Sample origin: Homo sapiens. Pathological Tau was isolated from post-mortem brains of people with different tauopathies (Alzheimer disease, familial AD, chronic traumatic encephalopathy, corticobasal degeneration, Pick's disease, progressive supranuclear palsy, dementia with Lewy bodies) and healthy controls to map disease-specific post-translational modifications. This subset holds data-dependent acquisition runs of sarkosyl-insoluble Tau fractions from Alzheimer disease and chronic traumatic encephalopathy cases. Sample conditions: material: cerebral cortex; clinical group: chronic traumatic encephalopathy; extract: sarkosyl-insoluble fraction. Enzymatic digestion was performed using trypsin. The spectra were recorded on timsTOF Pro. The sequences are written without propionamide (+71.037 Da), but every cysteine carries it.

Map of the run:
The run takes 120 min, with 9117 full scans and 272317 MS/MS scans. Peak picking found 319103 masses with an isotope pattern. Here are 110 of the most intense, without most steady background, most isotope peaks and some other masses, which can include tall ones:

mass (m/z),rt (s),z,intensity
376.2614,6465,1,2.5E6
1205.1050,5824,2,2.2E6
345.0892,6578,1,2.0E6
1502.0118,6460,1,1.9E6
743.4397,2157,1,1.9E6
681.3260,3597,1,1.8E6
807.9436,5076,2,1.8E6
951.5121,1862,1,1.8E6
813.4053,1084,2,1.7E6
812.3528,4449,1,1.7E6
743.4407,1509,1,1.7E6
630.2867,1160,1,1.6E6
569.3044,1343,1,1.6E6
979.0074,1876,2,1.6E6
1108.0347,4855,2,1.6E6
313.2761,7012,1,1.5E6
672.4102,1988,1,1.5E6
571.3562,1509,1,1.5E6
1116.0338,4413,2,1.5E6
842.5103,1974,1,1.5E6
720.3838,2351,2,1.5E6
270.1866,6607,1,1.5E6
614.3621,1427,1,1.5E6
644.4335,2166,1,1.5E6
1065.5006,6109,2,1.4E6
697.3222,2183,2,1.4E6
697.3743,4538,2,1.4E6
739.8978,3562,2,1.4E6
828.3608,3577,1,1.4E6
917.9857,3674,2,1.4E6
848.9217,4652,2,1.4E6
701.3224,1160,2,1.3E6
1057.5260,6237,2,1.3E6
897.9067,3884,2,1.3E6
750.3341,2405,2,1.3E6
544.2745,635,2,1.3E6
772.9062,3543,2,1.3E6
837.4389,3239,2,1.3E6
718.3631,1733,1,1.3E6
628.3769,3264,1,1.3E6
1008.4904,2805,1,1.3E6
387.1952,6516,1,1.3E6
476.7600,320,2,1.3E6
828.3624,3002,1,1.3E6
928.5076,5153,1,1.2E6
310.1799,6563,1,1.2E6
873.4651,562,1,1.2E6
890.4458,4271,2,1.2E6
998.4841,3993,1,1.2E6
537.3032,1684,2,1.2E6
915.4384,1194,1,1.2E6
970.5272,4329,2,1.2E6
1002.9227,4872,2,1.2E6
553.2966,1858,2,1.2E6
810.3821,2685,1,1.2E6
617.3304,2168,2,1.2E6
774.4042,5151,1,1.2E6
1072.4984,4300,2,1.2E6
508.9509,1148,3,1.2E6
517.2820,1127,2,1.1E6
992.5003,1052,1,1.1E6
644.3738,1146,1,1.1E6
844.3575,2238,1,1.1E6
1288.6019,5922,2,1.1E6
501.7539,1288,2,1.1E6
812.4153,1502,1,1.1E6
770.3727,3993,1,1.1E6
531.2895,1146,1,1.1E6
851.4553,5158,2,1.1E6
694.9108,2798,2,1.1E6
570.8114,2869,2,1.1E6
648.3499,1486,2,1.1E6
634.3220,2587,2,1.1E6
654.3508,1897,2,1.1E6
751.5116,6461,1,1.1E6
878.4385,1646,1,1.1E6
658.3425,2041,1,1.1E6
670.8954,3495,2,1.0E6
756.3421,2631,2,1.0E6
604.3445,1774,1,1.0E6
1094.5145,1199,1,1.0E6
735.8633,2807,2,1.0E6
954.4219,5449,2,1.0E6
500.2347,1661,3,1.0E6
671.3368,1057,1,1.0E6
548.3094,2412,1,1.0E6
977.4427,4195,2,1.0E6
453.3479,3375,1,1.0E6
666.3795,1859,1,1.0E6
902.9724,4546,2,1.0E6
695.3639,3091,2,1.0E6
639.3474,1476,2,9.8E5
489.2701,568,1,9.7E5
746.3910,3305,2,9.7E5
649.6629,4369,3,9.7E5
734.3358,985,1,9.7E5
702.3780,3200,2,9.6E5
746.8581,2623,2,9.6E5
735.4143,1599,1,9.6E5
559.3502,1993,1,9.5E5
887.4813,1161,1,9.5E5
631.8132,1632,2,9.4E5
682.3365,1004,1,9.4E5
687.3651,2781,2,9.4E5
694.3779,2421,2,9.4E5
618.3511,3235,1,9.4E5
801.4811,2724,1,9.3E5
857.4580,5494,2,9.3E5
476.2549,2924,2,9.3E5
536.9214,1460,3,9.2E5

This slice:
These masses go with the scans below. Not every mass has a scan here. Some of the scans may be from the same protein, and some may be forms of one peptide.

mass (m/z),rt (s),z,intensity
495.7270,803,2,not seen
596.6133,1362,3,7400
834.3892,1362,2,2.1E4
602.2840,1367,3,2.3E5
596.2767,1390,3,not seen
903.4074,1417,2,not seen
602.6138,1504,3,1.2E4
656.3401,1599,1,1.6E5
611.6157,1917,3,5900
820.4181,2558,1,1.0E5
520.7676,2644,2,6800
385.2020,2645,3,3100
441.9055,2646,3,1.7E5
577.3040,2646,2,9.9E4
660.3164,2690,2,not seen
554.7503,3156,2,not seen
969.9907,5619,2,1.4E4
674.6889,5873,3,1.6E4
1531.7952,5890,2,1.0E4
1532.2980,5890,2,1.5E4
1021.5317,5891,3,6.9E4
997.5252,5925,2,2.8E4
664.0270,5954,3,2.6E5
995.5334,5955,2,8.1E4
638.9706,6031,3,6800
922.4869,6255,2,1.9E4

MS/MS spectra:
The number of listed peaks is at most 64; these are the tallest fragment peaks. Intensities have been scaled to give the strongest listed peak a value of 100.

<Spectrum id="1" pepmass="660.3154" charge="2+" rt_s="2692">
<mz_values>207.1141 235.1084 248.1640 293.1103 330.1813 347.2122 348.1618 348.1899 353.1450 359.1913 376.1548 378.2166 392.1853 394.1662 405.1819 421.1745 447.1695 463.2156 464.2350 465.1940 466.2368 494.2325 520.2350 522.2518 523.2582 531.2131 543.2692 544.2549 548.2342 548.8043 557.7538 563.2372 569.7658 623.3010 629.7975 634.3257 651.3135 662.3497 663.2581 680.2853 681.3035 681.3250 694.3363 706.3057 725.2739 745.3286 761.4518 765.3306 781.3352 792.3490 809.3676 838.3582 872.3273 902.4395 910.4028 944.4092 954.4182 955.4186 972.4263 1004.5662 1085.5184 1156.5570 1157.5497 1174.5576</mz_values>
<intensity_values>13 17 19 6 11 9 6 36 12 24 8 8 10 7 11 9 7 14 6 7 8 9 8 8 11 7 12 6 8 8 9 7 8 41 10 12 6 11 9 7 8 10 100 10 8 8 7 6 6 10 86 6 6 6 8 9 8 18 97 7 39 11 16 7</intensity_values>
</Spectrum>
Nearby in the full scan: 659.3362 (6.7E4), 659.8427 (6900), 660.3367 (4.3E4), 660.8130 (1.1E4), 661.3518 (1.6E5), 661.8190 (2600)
Ranking:
1) YALYDATYE[-18.0106]TK, 0.65
2) YALYDATYET[-18.0106]K, 0.10
3) YALYDAT[-18.0106]YETK, 0.10
The fragments leave the site open.
Source protein: Cofilin-1 (CFL1, P23528) (or a close relative)
Labelled peaks (first sequence): 694.3363 is y6; 972.4263 is y8; 809.3676 is y7; 623.3010 is y5; 1085.5184 is y9; 348.1899 is b3; 359.1913 is y3; 248.1640 is y2; 955.4186 is y8-NH3; 235.1084 is b2; 463.2156 is internal-ALYD; 207.1141 is a2; 543.2692 is y9++; 405.1819 is y7++; 330.1813 is b3-H2O; 1156.5570 is y10; 792.3490 is y7-NH3; 569.7658 is y10-H2O++; 522.2518 is y4; 954.4182 is y8-H2O; 651.3135 is p-H2O++

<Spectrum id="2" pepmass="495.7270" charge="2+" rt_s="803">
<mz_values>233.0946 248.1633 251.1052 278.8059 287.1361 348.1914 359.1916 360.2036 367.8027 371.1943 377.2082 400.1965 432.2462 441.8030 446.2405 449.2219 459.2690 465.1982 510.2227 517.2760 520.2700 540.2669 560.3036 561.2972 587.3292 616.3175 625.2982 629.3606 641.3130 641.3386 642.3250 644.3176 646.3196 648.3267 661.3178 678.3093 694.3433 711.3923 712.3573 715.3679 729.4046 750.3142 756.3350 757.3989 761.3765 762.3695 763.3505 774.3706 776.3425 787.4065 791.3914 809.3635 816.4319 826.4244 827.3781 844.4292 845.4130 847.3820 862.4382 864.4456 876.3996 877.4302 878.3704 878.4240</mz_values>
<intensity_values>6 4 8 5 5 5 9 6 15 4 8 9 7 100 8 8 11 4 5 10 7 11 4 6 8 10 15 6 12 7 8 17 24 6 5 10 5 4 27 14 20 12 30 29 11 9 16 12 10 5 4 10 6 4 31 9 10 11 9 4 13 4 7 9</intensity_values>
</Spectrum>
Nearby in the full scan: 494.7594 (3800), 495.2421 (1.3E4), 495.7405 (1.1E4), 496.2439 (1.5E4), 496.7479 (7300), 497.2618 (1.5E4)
Ranking:
1) YDATYETK, 0.99
Source protein: Cofilin-1 (CFL1, P23528) (or a close relative)
Labelled peaks: 827.3781 is y7; 712.3573 is y6; 641.3130 is y5; 540.2669 is y4; 809.3635 is y7-H2O; 359.1916 is y3-H2O; 251.1052 is a2; 377.2082 is y3; 694.3433 is y6-H2O; 248.1633 is y2

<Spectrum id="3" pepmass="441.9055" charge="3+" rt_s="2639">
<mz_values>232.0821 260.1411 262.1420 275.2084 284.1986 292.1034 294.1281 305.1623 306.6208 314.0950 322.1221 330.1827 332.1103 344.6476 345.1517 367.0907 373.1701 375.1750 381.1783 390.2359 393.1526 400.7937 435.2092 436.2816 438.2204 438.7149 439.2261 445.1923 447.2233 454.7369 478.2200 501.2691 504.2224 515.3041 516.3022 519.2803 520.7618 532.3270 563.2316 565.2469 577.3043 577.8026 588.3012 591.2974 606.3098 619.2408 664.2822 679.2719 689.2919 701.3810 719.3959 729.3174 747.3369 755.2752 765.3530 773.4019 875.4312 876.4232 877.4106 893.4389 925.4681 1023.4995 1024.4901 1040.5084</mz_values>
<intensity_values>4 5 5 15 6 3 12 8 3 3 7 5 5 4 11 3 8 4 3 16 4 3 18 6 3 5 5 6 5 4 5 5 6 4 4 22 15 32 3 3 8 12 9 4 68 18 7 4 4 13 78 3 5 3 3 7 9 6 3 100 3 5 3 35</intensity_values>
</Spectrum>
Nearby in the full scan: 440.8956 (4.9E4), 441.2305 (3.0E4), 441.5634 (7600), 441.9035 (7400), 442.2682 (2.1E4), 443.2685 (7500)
Ranking:
1) AVLFCLSEDKK, 0.99
Source protein: Cofilin-1 (CFL1, P23528)
Labelled peaks: 893.4389 is y7; 719.3959 is y6; 606.3098 is y5; 1040.5084 is y8; 519.2803 is y4; 435.2092 is internal-LFC; 390.2359 is y3; 520.7618 is y8++; 275.2084 is y2; 701.3810 is y6-H2O; 294.1281 is internal-FC-CO; 588.3012 is y5-H2O; 875.4312 is y7-H2O; 577.3043 is y9++; 373.1701 is internal-EDK; 322.1221 is internal-FC; 284.1986 is b3; 876.4232 is y7-NH3; 445.1923 is internal-LSED; 501.2691 is y4-H2O; 447.2233 is y7++; 260.1411 is y4++; 332.1103 is internal-SED; 438.7149 is y7-NH3++; 1023.4995 is y8-NH3; 438.2204 is y7-H2O++

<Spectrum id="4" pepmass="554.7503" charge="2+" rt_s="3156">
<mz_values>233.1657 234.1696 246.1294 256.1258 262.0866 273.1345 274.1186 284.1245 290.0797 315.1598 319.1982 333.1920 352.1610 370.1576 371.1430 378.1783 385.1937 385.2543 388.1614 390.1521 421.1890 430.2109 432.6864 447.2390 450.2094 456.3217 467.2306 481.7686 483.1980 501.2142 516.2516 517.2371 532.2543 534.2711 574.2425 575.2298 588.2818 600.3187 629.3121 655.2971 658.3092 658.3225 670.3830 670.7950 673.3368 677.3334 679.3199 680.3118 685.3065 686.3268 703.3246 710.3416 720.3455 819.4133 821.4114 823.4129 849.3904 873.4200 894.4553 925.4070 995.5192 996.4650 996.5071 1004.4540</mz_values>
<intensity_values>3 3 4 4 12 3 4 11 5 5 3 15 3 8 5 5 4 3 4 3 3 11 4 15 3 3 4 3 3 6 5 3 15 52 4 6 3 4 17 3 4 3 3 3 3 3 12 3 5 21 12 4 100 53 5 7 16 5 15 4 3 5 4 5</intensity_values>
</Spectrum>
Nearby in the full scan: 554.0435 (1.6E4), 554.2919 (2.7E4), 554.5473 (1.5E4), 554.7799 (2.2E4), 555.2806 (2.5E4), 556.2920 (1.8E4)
Ranking:
1) DCVWSNWK, 0.99
Source protein: Isoform RTN1-C of Reticulon-1 (RTN1, Q16799-3)
Labelled peaks: 720.3455 is y5; 819.4133 is y6; 534.2711 is y4; 447.2390 is y3; 333.1920 is y2; 703.3246 is y5-NH3; 262.0866 is a2; 430.2109 is y3-NH3; 575.2298 is b4; 290.0797 is b2; 371.1430 is b3-H2O; 516.2516 is y4-H2O; 388.1614 is internal-WSN; 574.2425 is internal-WSNW; 274.1186 is internal-WS; 352.1610 is y5-NH3++; 517.2371 is y4-NH3

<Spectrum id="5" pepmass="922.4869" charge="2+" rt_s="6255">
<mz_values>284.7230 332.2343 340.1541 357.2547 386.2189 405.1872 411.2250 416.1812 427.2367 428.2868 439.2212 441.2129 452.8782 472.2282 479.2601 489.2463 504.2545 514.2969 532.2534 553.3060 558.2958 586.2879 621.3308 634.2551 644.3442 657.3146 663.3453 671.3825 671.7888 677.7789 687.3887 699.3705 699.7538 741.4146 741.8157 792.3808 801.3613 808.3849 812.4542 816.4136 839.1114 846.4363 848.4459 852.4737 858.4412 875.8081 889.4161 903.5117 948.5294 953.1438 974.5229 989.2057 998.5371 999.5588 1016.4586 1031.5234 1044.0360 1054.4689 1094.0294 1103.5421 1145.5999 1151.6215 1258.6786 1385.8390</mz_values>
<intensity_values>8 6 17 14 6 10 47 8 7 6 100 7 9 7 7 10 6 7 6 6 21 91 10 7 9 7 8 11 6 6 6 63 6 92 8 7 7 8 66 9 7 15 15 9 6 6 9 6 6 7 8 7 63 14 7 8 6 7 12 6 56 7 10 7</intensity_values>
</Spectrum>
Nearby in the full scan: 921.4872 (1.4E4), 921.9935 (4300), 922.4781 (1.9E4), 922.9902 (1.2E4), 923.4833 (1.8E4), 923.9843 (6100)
Ranking:
1) [-18.0106]-EDLVFIFWAPESAPLK, 0.75
Source protein: Cofilin-1 (CFL1, P23528) (or a close relative), if the peptide is right
Labelled peaks: 439.2212 is b4; 741.4146 is y7; 586.2879 is b5; 812.4542 is y8; 699.3705 is b6; 998.5371 is y9; 1145.5999 is y10; 411.2250 is a4; 558.2958 is a5; 340.1541 is b3; 846.4363 is b7; 357.2547 is y3; 1258.6786 is y11; 621.3308 is y11-NH3++; 428.2868 is y4; 1103.5421 is b9; 858.4412 is y15-NH3++

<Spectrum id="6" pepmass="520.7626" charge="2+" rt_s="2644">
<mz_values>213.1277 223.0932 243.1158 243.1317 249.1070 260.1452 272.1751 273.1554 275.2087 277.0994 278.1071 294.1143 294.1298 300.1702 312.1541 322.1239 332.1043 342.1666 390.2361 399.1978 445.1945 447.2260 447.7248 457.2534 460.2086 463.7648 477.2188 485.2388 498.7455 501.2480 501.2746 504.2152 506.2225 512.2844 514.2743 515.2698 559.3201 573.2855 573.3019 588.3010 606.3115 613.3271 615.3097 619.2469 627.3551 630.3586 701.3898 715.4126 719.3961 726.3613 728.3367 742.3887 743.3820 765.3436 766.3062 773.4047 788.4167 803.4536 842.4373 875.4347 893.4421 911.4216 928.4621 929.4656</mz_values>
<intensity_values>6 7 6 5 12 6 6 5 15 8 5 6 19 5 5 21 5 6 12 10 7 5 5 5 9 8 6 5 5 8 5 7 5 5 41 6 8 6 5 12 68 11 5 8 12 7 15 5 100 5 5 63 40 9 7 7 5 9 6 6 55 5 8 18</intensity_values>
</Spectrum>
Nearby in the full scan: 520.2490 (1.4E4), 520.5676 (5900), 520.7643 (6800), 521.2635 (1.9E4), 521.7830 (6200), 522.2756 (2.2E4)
Compared with scan 3, this peptide measures about 283.18 Da lighter. Recurring here: scan 3's y2, y3, y4++, y5, y6, y7 and y7++.
Ranking:
1) FCLSEDKK, 0.99
Source protein: Cofilin-1 (CFL1, P23528)
Labelled peaks: 719.3961 is y6; 606.3115 is y5; 893.4421 is y7; 322.1239 is b2; 294.1298 is a2; 701.3898 is y6-H2O; 275.2087 is y2; 390.2361 is y3; 588.3010 is y5-H2O; 460.2086 is internal-SEDK; 504.2152 is internal-CLSE; 445.1945 is internal-LSED; 766.3062 is b6; 875.4347 is y7-H2O; 260.1452 is y4++; 447.2260 is y7++; 447.7248 is y7++ isotope

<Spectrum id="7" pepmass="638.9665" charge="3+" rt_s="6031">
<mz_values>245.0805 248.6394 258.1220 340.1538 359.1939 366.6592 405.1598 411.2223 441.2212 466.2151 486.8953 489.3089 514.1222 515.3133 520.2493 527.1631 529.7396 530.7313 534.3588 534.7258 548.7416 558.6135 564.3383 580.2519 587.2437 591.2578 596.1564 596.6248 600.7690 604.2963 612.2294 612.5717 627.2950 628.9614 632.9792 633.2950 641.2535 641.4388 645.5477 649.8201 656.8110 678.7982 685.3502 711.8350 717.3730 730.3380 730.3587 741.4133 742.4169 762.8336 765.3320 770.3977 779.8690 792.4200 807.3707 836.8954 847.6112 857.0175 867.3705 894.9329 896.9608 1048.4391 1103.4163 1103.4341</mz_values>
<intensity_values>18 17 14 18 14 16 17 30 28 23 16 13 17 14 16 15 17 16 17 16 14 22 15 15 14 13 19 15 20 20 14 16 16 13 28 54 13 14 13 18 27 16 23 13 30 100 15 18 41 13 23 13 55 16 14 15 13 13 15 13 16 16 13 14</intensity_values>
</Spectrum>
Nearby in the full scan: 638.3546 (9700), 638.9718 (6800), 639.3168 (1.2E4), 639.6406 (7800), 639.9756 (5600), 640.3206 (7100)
Ranking: none found

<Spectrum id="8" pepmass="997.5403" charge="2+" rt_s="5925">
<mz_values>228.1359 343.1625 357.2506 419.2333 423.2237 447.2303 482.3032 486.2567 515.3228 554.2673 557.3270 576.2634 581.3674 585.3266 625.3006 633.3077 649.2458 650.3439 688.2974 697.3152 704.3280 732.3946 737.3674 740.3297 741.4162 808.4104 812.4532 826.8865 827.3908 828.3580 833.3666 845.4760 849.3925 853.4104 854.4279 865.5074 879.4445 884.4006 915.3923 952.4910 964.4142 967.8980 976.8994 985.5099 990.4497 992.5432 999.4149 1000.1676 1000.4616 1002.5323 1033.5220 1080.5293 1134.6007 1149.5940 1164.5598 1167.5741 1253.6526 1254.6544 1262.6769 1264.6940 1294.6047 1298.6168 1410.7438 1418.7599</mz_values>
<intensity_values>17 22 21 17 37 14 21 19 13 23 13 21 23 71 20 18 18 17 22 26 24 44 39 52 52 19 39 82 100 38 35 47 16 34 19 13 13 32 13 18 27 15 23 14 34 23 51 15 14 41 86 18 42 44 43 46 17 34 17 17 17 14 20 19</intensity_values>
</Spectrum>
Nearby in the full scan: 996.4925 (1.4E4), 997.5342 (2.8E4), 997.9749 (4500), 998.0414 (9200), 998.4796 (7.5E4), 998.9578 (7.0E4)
Ranking:
1) KEDLVFIFW[+3.9949]APESAPLK, 0.90
Source protein: Cofilin-1 (CFL1, P23528) (or a close relative)
Labelled peaks: 585.3266 is b5; 741.4162 is y7; 845.4760 is b7; 732.3946 is b6; 1149.5940 is y10; 1002.5323 is y9; 812.4532 is y8; 992.5432 is b8; 357.2506 is y3; 486.2567 is b4; 1253.6526 is b10; 1262.6769 is y11; 985.5099 is y9-NH3; 515.3228 is y5; 557.3270 is a5

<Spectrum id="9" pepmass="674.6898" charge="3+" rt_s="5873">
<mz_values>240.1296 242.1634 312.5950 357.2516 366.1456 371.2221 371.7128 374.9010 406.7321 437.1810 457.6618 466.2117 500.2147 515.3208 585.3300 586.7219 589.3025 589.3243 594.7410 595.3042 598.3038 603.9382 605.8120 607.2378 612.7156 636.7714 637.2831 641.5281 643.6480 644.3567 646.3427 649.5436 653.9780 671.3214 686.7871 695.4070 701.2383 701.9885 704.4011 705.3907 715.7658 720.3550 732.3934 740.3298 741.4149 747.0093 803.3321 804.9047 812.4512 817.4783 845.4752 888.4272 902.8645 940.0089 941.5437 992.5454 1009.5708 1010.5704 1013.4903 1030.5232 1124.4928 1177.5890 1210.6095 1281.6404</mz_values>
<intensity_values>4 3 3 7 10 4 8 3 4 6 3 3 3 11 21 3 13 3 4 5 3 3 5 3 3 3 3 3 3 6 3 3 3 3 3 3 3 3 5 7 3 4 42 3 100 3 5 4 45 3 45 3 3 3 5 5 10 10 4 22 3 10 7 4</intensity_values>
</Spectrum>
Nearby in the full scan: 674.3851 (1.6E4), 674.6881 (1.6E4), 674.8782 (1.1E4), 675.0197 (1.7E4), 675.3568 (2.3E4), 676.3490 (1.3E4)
Compared with scan 8, the neutral mass is about 27.98 Da heavier. The peaks in common include that scan's b5, b6, b7, b8, y3, y5, y7 and y8. Moved by the same mass: scan 8's b10 to 1281.6404, y9 to 1030.5232, y10 to 1177.5890.
Ranking:
1) KEDLVFIFW[+31.9898]APESAPLK, 0.90
Source protein: Cofilin-1 (CFL1, P23528) (or a close relative)
Labelled peaks: 741.4149 is y7; 812.4512 is y8; 845.4752 is b7; 732.3934 is b6; 1030.5232 is y9; 585.3300 is b5; 589.3025 is y10++; 515.3208 is y5; 366.1456 is internal-FW[+31.9898]; 1177.5890 is y10; 1210.6095 is b9; 357.2516 is y3; 437.1810 is internal-FW[+31.9898]A; 644.3567 is y6; 605.8120 is b9++; 704.4011 is a6; 992.5454 is b8; 1013.4903 is y9-NH3; 406.7321 is y8++; 240.1296 is b2-H2O; 1281.6404 is b10; 817.4783 is a7

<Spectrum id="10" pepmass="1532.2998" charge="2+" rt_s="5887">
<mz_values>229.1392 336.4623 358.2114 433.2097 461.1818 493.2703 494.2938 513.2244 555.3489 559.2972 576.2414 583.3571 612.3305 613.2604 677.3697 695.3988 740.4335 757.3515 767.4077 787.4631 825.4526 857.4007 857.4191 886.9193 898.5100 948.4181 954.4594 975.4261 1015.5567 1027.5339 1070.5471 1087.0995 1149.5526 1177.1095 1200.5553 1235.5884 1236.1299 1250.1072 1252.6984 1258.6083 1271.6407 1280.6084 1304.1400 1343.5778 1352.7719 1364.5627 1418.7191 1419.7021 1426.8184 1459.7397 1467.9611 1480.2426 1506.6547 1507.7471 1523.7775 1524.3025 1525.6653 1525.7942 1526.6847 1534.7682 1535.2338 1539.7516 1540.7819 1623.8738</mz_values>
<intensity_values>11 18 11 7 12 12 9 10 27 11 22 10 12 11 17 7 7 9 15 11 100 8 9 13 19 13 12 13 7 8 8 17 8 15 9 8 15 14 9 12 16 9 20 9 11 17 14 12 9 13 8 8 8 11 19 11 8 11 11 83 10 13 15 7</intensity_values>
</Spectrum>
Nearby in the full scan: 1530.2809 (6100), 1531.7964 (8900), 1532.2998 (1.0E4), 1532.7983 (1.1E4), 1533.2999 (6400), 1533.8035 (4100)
Ranking:
1) N[+0.9840]IILEEGKEILVGDVGQTVDDPYATFVK, 0.25
Source protein: Cofilin-1 (CFL1, P23528), if the peptide is right
Labelled peaks: 825.4526 is y7; 1523.7775 is p-NH3++; 1250.1072 is b23++; 1539.7516 is y14; 1352.7719 is b12; 494.2938 is y4; 1027.5339 is b9; 1623.8738 is b15

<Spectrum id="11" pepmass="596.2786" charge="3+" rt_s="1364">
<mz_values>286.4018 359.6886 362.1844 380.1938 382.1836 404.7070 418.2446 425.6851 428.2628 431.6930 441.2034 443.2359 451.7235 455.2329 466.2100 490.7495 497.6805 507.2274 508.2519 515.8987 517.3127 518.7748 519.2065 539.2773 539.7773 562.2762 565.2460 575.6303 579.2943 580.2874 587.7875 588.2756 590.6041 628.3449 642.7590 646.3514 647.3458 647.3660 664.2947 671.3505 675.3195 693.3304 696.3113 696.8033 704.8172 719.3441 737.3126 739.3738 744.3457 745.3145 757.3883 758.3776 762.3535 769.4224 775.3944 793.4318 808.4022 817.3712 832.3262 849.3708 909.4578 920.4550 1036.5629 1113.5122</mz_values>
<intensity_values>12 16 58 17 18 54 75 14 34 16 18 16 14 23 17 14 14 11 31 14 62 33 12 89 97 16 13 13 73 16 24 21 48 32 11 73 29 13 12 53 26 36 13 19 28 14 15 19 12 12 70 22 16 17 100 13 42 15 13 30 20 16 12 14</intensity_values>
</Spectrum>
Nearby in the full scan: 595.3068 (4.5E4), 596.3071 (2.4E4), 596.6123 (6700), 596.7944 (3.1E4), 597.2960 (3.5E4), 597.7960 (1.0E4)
Ranking: unknown

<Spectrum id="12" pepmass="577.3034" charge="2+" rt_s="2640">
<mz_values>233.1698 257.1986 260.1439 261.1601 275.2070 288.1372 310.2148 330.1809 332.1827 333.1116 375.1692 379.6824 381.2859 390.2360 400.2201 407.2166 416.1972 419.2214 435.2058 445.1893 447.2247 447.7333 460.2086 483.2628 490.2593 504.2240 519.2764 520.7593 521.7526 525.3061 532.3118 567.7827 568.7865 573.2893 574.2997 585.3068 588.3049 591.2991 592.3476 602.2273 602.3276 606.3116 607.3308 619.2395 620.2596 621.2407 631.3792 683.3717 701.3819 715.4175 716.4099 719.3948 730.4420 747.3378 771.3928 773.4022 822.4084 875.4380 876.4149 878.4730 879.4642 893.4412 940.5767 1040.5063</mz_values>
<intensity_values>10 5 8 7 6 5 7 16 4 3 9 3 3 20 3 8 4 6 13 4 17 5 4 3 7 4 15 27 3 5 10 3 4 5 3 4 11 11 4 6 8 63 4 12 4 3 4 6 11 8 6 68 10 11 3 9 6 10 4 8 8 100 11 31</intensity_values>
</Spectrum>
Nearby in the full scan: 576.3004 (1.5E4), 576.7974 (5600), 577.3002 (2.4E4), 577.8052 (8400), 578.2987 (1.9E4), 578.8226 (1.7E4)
Relative to scan 6, this peptide measures about 113.08 Da heavier. Shared peaks include that scan's y2, y3, y4++, y5, y6, y7 and y7++. Shifted by that mass: that scan's b2 to 435.2058 (b3 here).
Ranking:
1) LFCLSEDKK, 0.99
Source protein: Cofilin-1 (CFL1, P23528)
Labelled peaks: 893.4412 is y7; 719.3948 is y6; 606.3116 is y5; 1040.5063 is y8; 520.7593 is y8++; 390.2360 is y3; 447.2247 is y7++; 519.2764 is y4; 435.2058 is b3; 701.3819 is y6-H2O; 588.3049 is y5-H2O; 875.4380 is y7-H2O; 375.1692 is internal-CLS; 407.2166 is a3; 260.1439 is y4++; 261.1601 is b2; 275.2070 is y2; 257.1986 is y2-H2O; 288.1372 is internal-CL; 568.7865 is p-NH3++; 876.4149 is y7-NH3

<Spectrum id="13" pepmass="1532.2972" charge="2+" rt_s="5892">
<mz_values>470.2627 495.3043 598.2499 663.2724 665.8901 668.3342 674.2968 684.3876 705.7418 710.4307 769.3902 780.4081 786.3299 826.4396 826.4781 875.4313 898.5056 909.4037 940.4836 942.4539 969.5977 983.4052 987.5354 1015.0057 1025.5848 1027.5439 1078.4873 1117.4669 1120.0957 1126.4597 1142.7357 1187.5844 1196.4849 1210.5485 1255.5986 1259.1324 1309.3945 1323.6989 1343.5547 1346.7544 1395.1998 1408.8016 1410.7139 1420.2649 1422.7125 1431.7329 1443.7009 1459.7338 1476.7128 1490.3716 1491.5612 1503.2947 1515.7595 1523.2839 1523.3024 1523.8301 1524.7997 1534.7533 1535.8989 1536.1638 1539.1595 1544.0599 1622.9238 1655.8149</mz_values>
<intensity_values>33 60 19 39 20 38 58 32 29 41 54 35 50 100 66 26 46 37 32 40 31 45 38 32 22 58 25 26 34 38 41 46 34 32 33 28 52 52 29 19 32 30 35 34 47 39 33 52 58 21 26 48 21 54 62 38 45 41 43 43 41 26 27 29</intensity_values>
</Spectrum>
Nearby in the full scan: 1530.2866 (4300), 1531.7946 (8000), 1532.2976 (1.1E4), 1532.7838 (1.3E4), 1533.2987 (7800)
Ranking: no reliable match

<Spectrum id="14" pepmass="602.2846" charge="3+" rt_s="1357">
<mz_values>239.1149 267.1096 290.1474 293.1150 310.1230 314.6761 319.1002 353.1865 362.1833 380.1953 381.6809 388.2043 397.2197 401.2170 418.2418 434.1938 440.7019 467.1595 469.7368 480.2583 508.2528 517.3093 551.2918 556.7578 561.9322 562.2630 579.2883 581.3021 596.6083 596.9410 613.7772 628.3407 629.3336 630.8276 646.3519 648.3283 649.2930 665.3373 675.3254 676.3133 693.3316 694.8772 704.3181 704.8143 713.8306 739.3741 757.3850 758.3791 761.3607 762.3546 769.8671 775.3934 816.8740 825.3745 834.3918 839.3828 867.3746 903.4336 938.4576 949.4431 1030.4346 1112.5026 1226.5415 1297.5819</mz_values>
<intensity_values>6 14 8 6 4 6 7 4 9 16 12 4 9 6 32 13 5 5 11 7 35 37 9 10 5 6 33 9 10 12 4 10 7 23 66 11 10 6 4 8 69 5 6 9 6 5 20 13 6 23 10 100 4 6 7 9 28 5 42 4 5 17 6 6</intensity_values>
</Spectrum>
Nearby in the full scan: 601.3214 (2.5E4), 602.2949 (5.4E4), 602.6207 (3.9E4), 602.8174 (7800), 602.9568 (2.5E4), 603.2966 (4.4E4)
Ranking:
1) HELQANCYEEVKDR, 0.99
Source protein: Cofilin-1 (CFL1, P23528)
Labelled peaks: 775.3934 is y6; 693.3316 is b6; 646.3519 is y5; 938.4576 is y7; 517.3093 is y4; 508.2528 is b4; 579.2883 is b5; 418.2418 is y3; 867.3746 is b7; 757.3850 is y6-H2O; 1112.5026 is y8; 380.1953 is b3; 267.1096 is b2; 434.1938 is b7++; 758.3791 is y6-NH3; 596.9410 is p-NH3+++ isotope; 469.7368 is y7++; 628.3407 is y5-H2O; 649.2930 is y10++; 769.8671 is y12++; 556.7578 is y8++; 596.6083 is p-NH3+++; 839.3828 is a7; 704.8143 is y11-NH3++; 551.2918 is a5; 362.1833 is b3-H2O; 676.3133 is b6-NH3; 290.1474 is y2; 629.3336 is y5-NH3; 834.3918 is y13++; 480.2583 is a4; 562.2630 is b5-NH3; 825.3745 is y13-H2O++; 239.1149 is a2; 761.3607 is y12-NH3++; 401.2170 is y3-NH3; 665.3373 is a6; 293.1150 is internal-YE; 314.6761 is y5-H2O++; 704.3181 is y11-H2O++; 1226.5415 is y9; 1297.5819 is y10; 467.1595 is internal-CYE; 1030.4346 is b8; 613.7772 is y9++; 388.2043 is y6++; 675.3254 is b6-H2O

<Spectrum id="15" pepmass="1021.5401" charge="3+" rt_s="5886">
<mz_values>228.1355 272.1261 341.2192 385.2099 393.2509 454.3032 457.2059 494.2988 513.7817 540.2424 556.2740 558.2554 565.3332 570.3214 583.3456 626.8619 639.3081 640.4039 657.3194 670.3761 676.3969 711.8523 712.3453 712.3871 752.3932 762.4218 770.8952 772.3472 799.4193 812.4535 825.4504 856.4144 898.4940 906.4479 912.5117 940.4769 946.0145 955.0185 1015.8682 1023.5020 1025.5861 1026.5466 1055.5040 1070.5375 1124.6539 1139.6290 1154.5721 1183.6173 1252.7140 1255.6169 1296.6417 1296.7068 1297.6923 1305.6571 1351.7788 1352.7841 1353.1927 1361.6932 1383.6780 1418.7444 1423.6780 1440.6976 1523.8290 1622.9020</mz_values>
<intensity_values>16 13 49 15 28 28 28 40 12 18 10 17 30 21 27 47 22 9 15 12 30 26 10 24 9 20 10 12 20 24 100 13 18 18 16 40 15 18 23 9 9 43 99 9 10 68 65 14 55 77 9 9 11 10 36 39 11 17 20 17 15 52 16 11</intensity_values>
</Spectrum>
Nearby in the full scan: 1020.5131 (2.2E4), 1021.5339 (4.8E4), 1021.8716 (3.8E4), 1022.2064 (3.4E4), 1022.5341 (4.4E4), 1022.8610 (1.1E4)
Ranking:
1) NIILEEGKEILVGDVGQTVDDPYATFVK, 0.99
Source protein: Cofilin-1 (CFL1, P23528)
Labelled peaks: 825.4504 is y7; 1055.5040 is y9; 1255.6169 is y11; 1139.6290 is b10; 1154.5721 is y10; 1252.7140 is b11; 1440.6976 is y13; 341.2192 is b3; 626.8619 is b11++; 1026.5466 is b9; 494.2988 is y4; 940.4769 is y8; 1352.7841 is b12 isotope; 1351.7788 is b12; 676.3969 is b12++; 565.3332 is y5; 454.3032 is b4; 393.2509 is y3; 583.3456 is b5; 711.8523 is y13-H2O++; 712.3871 is b6; 1015.8682 is p-NH3+++; 570.3214 is b10++; 762.4218 is b14++; 1383.6780 is y12; 955.0185 is b18++; 1361.6932 is y25++; 228.1355 is b2; 1523.8290 is b14; 385.2099 is internal-LVGD; 946.0145 is b18-H2O++; 1423.6780 is y13-NH3; 856.4144 is y16++; 272.1261 is internal-VGD; 513.7817 is b9++; 1622.9020 is b15; 1353.1927 is y25-NH3++; 712.3453 is y13-NH3++; 1296.6417 is y24-NH3++

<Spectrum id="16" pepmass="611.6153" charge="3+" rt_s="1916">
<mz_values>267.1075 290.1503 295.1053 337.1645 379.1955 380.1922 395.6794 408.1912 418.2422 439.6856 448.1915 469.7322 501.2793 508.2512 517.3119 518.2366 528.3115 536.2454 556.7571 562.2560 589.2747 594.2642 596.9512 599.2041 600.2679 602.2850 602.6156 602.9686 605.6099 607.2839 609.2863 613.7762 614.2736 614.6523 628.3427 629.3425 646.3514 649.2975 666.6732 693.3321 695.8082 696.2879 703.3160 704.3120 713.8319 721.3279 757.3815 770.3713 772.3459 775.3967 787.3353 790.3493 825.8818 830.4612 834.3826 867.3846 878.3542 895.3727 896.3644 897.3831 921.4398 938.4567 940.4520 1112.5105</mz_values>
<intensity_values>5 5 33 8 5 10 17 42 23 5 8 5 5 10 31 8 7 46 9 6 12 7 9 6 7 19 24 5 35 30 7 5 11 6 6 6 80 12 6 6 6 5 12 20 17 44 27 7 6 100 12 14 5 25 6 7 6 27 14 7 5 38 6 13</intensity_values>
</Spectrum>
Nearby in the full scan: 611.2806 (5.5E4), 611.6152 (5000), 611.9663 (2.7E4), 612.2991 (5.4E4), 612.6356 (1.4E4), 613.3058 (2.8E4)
Relative to scan 14, this peptide measures about 27.99 Da heavier. Shared peaks include that scan's y6, y7, y7++, y8, y8++, y9++, y10++ and y13++. Moved by the same mass: that scan's b2 to 295.1053, b3 to 408.1912, b4 to 536.2454, b5 to 607.2839, b6 to 721.3279.
Ranking:
1) [+27.9949]-HELQANCYEEVKDR, 0.90
Source protein: Cofilin-1 (CFL1, P23528)
Labelled peaks: 775.3967 is y6; 646.3514 is y5; 536.2454 is b4; 721.3279 is b6; 408.1912 is b3; 938.4567 is y7; 605.6099 is p-H2O+++; 295.1053 is b2; 517.3119 is y4; 607.2839 is b5; 895.3727 is b7; 757.3815 is y6-H2O; 418.2422 is y3; 704.3120 is b6-NH3; 1112.5105 is y8; 649.2975 is y10++; 703.3160 is b6-H2O; 589.2747 is b5-H2O; 380.1922 is a3; 508.2512 is a4; 556.7571 is y8++; 448.1915 is b7++; 518.2366 is b4-H2O; 867.3846 is a7; 834.3826 is y13++; 878.3542 is b7-NH3; 628.3427 is y5-H2O; 772.3459 is b12++; 693.3321 is a6; 267.1075 is a2; 613.7762 is y9++; 921.4398 is y7-NH3; 469.7322 is y7++; 290.1503 is y2; 379.1955 is y6-H2O++; 825.8818 is y13-NH3++

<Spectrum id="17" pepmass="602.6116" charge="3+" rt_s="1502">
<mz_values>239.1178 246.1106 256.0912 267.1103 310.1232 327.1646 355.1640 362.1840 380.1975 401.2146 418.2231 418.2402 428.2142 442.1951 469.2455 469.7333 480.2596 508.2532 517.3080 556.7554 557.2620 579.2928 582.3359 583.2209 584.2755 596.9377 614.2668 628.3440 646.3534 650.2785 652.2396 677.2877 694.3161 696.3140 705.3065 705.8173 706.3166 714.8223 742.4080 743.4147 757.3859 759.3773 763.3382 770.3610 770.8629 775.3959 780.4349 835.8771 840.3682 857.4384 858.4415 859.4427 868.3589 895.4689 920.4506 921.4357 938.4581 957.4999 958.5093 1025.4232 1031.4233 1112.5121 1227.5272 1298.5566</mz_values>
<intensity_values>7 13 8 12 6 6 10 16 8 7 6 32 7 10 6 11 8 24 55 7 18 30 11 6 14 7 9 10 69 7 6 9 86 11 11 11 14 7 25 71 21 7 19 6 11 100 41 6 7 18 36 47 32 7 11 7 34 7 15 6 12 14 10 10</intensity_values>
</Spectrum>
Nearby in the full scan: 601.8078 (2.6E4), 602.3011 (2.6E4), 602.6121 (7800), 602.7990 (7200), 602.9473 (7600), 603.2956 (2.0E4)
Compared with scan 14, the neutral mass is about 0.98 Da heavier. Shared peaks include that scan's y3, y4, y5, y6, y7, y7++, y8 and y8++. Moved by the same mass, divided by the ion's charge: that scan's b6 to 694.3161, b7 to 868.3589, b8 to 1031.4233, y9 to 1227.5272, y9++ to 614.2668.
Ranking:
1) HELQAN[+0.9840]CYEEVKDR, 0.99
Source protein: Cofilin-1 (CFL1, P23528)
Labelled peaks: 775.3959 is y6; 694.3161 is b6; 646.3534 is y5; 517.3080 is y4; 938.4581 is y7; 868.3589 is b7; 418.2402 is y3; 579.2928 is b5; 508.2532 is b4; 757.3859 is y6-H2O; 362.1840 is b3-H2O; 1112.5121 is y8; 267.1103 is b2; 1031.4233 is b8; 705.3065 is y11-NH3++; 770.8629 is y12++ isotope; 469.7333 is y7++; 920.4506 is y7-H2O; 1298.5566 is y10; 1227.5272 is y9; 628.3440 is y5-H2O; 614.2668 is y9++; 677.2877 is b6-NH3; 480.2596 is a4; 380.1975 is b3; 556.7554 is y8++; 921.4357 is y7-NH3; 596.9377 is p-NH3+++; 428.2142 is internal-LQAN[+0.9840]; 840.3682 is a7; 239.1178 is a2; 401.2146 is y3-NH3; 770.3610 is y12++

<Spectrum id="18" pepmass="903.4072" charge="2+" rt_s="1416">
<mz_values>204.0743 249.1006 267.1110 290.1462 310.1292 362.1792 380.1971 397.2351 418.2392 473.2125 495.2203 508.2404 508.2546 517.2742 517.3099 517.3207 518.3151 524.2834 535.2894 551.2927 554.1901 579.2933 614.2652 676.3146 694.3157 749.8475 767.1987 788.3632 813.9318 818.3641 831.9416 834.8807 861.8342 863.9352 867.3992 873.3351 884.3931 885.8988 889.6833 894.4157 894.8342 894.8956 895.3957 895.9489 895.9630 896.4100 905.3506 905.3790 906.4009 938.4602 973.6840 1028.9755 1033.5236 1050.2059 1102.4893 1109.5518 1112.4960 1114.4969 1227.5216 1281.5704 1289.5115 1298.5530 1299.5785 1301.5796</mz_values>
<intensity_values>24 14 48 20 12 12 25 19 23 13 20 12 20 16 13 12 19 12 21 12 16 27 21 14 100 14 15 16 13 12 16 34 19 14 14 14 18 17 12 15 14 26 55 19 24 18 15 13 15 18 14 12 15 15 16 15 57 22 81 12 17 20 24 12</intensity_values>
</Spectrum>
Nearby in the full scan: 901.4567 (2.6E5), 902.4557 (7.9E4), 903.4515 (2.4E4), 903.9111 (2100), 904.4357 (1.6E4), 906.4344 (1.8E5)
Same neutral mass as scan 17, at another charge. Recurring here: that scan's b6, y3, y4, y7, y8, y9, y9++ and y10.
Ranking:
1) HELQAN[+0.9840]CYEEVKDR, 0.99
Source protein: Cofilin-1 (CFL1, P23528)
Labelled peaks: 694.3157 is b6; 1227.5216 is y9; 1112.4960 is y8; 267.1110 is b2; 834.8807 is y13++; 579.2933 is b5; 894.8956 is p-NH3++; 380.1971 is b3; 418.2392 is y3; 614.2652 is y9++; 290.1462 is y2; 1298.5530 is y10; 508.2546 is b4; 938.4602 is y7; 1289.5115 is b10; 894.4157 is p-H2O++; 676.3146 is b6-H2O; 749.8475 is b12-H2O++; 249.1006 is b2-H2O; 517.3099 is y4; 362.1792 is b3-H2O; 551.2927 is a5

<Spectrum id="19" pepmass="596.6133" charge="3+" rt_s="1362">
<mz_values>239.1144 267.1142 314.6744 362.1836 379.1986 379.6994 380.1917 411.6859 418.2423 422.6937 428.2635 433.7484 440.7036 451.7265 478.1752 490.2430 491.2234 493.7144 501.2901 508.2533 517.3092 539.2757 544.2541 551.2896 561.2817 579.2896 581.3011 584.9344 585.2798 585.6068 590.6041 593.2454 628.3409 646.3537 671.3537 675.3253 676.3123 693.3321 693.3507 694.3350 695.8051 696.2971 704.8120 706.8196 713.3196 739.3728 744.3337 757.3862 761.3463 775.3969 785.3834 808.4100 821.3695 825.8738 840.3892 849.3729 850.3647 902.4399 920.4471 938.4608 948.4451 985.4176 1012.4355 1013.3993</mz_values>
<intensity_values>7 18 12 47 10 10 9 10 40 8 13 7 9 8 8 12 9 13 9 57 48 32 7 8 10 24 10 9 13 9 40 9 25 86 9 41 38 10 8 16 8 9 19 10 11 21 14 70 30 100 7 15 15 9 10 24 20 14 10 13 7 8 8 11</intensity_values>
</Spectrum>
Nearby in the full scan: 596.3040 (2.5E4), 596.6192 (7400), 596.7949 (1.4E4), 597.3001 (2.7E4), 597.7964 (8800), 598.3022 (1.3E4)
Relative to scan 14, the neutral mass is about 17.01 Da lighter. Recurring here: scan 14's b3, b4, b5, y3, y4, y5, y6 and y7. Shifted by that mass, divided by the ion's charge: scan 14's b6 to 676.3123, b7 to 850.3647, y12++ to 761.3463, y13++ to 825.8738.
Ranking:
1) HELQAN[-17.0265]CYEEVKDR, 0.75
Source protein: Cofilin-1 (CFL1, P23528), if the peptide is right
Labelled peaks: 775.3969 is y6; 646.3537 is y5; 757.3862 is y6-H2O; 508.2533 is b4; 517.3092 is y4; 362.1836 is b3-H2O; 590.6041 is p-H2O+++; 418.2423 is y3; 676.3123 is b6; 761.3463 is y12++; 628.3409 is y5-H2O; 579.2896 is b5; 850.3647 is b7; 704.8120 is y11++; 938.4608 is y7; 314.6744 is y5-H2O++; 490.2430 is b4-H2O; 920.4471 is y7-H2O; 379.1986 is y6-H2O++; 561.2817 is b5-H2O; 491.2234 is b4-NH3; 380.1917 is b3; 696.2971 is y11-NH3++; 825.8738 is y13++; 695.8051 is y11-H2O++; 239.1144 is a2

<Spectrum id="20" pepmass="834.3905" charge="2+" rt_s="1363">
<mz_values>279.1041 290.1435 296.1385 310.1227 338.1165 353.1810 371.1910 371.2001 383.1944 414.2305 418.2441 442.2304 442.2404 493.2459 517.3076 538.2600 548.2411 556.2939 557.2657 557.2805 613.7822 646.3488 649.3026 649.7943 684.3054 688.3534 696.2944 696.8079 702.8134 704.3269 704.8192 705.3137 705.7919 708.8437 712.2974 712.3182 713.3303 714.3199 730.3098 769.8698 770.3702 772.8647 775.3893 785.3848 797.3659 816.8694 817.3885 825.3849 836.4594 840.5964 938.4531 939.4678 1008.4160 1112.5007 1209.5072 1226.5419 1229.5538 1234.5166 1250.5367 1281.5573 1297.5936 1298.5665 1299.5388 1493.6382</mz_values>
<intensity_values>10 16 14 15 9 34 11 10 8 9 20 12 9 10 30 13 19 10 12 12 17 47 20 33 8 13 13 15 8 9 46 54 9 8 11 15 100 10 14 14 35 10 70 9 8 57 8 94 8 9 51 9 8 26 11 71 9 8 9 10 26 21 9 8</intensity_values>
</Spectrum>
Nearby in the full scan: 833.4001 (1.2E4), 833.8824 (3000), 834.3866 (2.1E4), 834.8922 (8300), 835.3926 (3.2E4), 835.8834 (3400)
Against scan 14, the neutral mass is about 137.07 Da lighter. Recurring here: that scan's y6, y7, y8, y9, y9++, y10, y10++ and y12++. Shifted by that mass: that scan's b4 to 371.1910 (b3 here), b5 to 442.2304 (b4 here), b7 to 730.3098 (b6 here).
Ranking:
1) ELQANCYEEVKDR, 0.99
Source protein: Cofilin-1 (CFL1, P23528)
Labelled peaks: 713.3303 is y11++; 825.3849 is p-H2O++; 1226.5419 is y9; 775.3893 is y6; 938.4531 is y7; 646.3488 is y5; 704.8192 is y11-NH3++; 353.1810 is b3-H2O; 517.3076 is y4; 1297.5936 is y10; 1112.5007 is y8; 649.3026 is y10++; 418.2441 is y3; 548.2411 is y8-NH3++; 613.7822 is y9++; 290.1435 is y2; 310.1227 is internal-CY-CO; 712.3182 is b6-H2O; 730.3098 is b6; 769.8698 is y12++; 538.2600 is b5-H2O; 442.2304 is b4; 371.1910 is b3; 1209.5072 is y9-NH3; 414.2305 is a4; 1250.5367 is b10; 704.3269 is y11-H2O++; 338.1165 is internal-CY; 1493.6382 is b12

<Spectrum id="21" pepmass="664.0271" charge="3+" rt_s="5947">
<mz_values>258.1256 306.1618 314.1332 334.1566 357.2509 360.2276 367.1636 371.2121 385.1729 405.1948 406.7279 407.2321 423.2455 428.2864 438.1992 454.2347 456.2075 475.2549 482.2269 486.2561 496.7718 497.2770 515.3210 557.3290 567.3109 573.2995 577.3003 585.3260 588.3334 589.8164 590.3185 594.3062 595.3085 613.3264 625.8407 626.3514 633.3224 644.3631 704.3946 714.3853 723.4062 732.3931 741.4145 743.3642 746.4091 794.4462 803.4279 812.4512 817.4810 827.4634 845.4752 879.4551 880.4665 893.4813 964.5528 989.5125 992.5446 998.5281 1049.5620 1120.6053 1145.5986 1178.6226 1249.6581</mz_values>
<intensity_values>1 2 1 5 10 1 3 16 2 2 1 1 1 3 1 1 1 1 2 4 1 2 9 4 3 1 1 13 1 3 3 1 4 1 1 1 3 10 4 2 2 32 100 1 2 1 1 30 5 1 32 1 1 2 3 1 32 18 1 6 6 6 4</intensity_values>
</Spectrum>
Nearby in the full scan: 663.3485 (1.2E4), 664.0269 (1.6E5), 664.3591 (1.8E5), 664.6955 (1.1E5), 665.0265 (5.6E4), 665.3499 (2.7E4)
Compared with scan 8, this peptide measures about 4.01 Da lighter. Recurring here: scan 8's b5, b6, b7, b8, y3, y5, y7 and y8. Shifted by that mass: scan 8's b10 to 1249.6581, y9 to 998.5281, y10 to 1145.5986.
Ranking:
1) KEDLVFIFWAPESAPLK, 0.99
Source protein: Cofilin-1 (CFL1, P23528) (or a close relative)
Labelled peaks: 741.4145 is y7; 992.5446 is b8; 845.4752 is b7; 732.3931 is b6; 812.4512 is y8; 998.5281 is y9; 371.2121 is y7++; 585.3260 is b5; 357.2509 is y3; 644.3631 is y6; 515.3210 is y5; 1145.5986 is y10; 1178.6226 is b9; 817.4810 is a7; 334.1566 is internal-FW; 1249.6581 is b10; 704.3946 is a6; 595.3085 is internal-PESAPL; 557.3290 is a5; 486.2561 is b4; 590.3185 is b9++ isotope; 428.2864 is y4; 589.8164 is b9++; 567.3109 is b5-H2O; 964.5528 is a8; 385.1729 is internal-APES; 482.2269 is internal-PESAP; 723.4062 is y7-H2O; 714.3853 is b6-H2O; 405.1948 is internal-FWA; 306.1618 is internal-FW-CO; 626.3514 is y6-H2O; 573.2995 is y10++; 827.4634 is b7-H2O; 258.1256 is internal-WA; 314.1332 is internal-PES; 475.2549 is internal-DLVF; 407.2321 is y8++ isotope; 496.7718 is b8++; 406.7279 is y8++; 360.2276 is internal-LVF; 794.4462 is y8-H2O; 423.2455 is b7++; 594.3062 is internal-FIFW

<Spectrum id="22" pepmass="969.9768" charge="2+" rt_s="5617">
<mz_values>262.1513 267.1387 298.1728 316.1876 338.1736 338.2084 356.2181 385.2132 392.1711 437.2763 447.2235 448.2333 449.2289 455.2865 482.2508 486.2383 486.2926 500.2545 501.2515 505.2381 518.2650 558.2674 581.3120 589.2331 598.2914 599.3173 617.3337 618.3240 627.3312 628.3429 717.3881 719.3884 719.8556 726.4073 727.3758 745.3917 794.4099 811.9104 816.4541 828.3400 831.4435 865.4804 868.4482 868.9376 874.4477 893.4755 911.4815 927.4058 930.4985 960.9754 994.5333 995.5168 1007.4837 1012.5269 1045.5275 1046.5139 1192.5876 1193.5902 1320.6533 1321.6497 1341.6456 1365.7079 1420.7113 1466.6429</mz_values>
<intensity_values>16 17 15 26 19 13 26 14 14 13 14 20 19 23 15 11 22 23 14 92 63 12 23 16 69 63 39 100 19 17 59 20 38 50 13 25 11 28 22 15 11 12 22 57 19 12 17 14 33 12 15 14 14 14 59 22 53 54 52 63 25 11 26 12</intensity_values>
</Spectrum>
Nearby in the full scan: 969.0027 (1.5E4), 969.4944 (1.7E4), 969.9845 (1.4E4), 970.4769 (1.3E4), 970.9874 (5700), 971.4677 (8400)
Ranking:
1) EILVGDVGQTVDDPYATF, 0.99
Source protein: Cofilin-1 (CFL1, P23528)
Labelled peaks: 598.2914 is y5; 726.4073 is b7; 356.2181 is b3; 1420.7113 is b14-H2O; 1341.6456 is b13; 455.2865 is b4; 627.3312 is b6; 338.1736 is y3; 911.4815 is b9; 267.1387 is y2; 828.3400 is y7; 994.5333 is b10-H2O; 927.4058 is y8; 995.5168 is b10-NH3; 1012.5269 is b10; 437.2763 is b4-H2O; 338.2084 is b3-H2O; 960.9754 is p-H2O++; 893.4755 is b9-H2O; 1466.6429 is y14-H2O

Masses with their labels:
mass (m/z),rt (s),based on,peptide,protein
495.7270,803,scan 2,YDATYETK,CFL1 (or a close relative)
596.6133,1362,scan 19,HELQAN[-17.0265]CYEEVKDR (uncertain),"CFL1, if the peptide is right"
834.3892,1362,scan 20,ELQANCYEEVKDR,CFL1
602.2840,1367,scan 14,HELQANCYEEVKDR,CFL1
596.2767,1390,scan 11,unlabelled,-
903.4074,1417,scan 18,HELQAN[+0.9840]CYEEVKDR,CFL1
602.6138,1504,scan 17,HELQAN[+0.9840]CYEEVKDR,CFL1
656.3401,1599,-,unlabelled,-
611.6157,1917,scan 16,[+27.9949]-HELQANCYEEVKDR,CFL1
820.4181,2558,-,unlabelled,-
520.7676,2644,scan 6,FCLSEDKK,CFL1
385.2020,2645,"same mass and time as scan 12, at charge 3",LFCLSEDKK,CFL1
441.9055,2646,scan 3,AVLFCLSEDKK,CFL1
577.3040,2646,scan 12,LFCLSEDKK,CFL1
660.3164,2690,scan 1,YALYDATYE[-18.0106]TK (site uncertain),CFL1 (or a close relative)
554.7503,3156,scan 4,DCVWSNWK,RTN1
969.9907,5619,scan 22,EILVGDVGQTVDDPYATF,CFL1
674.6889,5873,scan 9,KEDLVFIFW[+31.9898]APESAPLK,CFL1 (or a close relative)
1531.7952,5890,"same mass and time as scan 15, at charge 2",NIILEEGKEILVGDVGQTVDDPYATFVK,CFL1
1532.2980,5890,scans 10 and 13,N[+0.9840]IILEEGKEILVGDVGQTVDDPYATFVK (only a guess),"CFL1, if the peptide is right"
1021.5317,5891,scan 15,NIILEEGKEILVGDVGQTVDDPYATFVK,CFL1
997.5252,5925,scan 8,KEDLVFIFW[+3.9949]APESAPLK,CFL1 (or a close relative)
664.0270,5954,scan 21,KEDLVFIFWAPESAPLK,CFL1 (or a close relative)
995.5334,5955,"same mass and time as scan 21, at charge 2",KEDLVFIFWAPESAPLK,CFL1 (or a close relative)
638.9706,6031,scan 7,unlabelled,-
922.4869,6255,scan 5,[-18.0106]-EDLVFIFWAPESAPLK (uncertain),"CFL1 (or a close relative), if the peptide is right"

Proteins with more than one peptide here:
- Scans 1, 2, 3, 6, 8, 9, 12, 14, 15, 16, 17, 18, 20, 21 and 22: 10 peptides of Cofilin-1 (CFL1, P23528). These scans cover residues 35-73, 82-92, 96-112 and 133-146 of its 166 residues. 3 of the peptides could also come from a close relative. Scans 5, 10 and 19 may belong here too.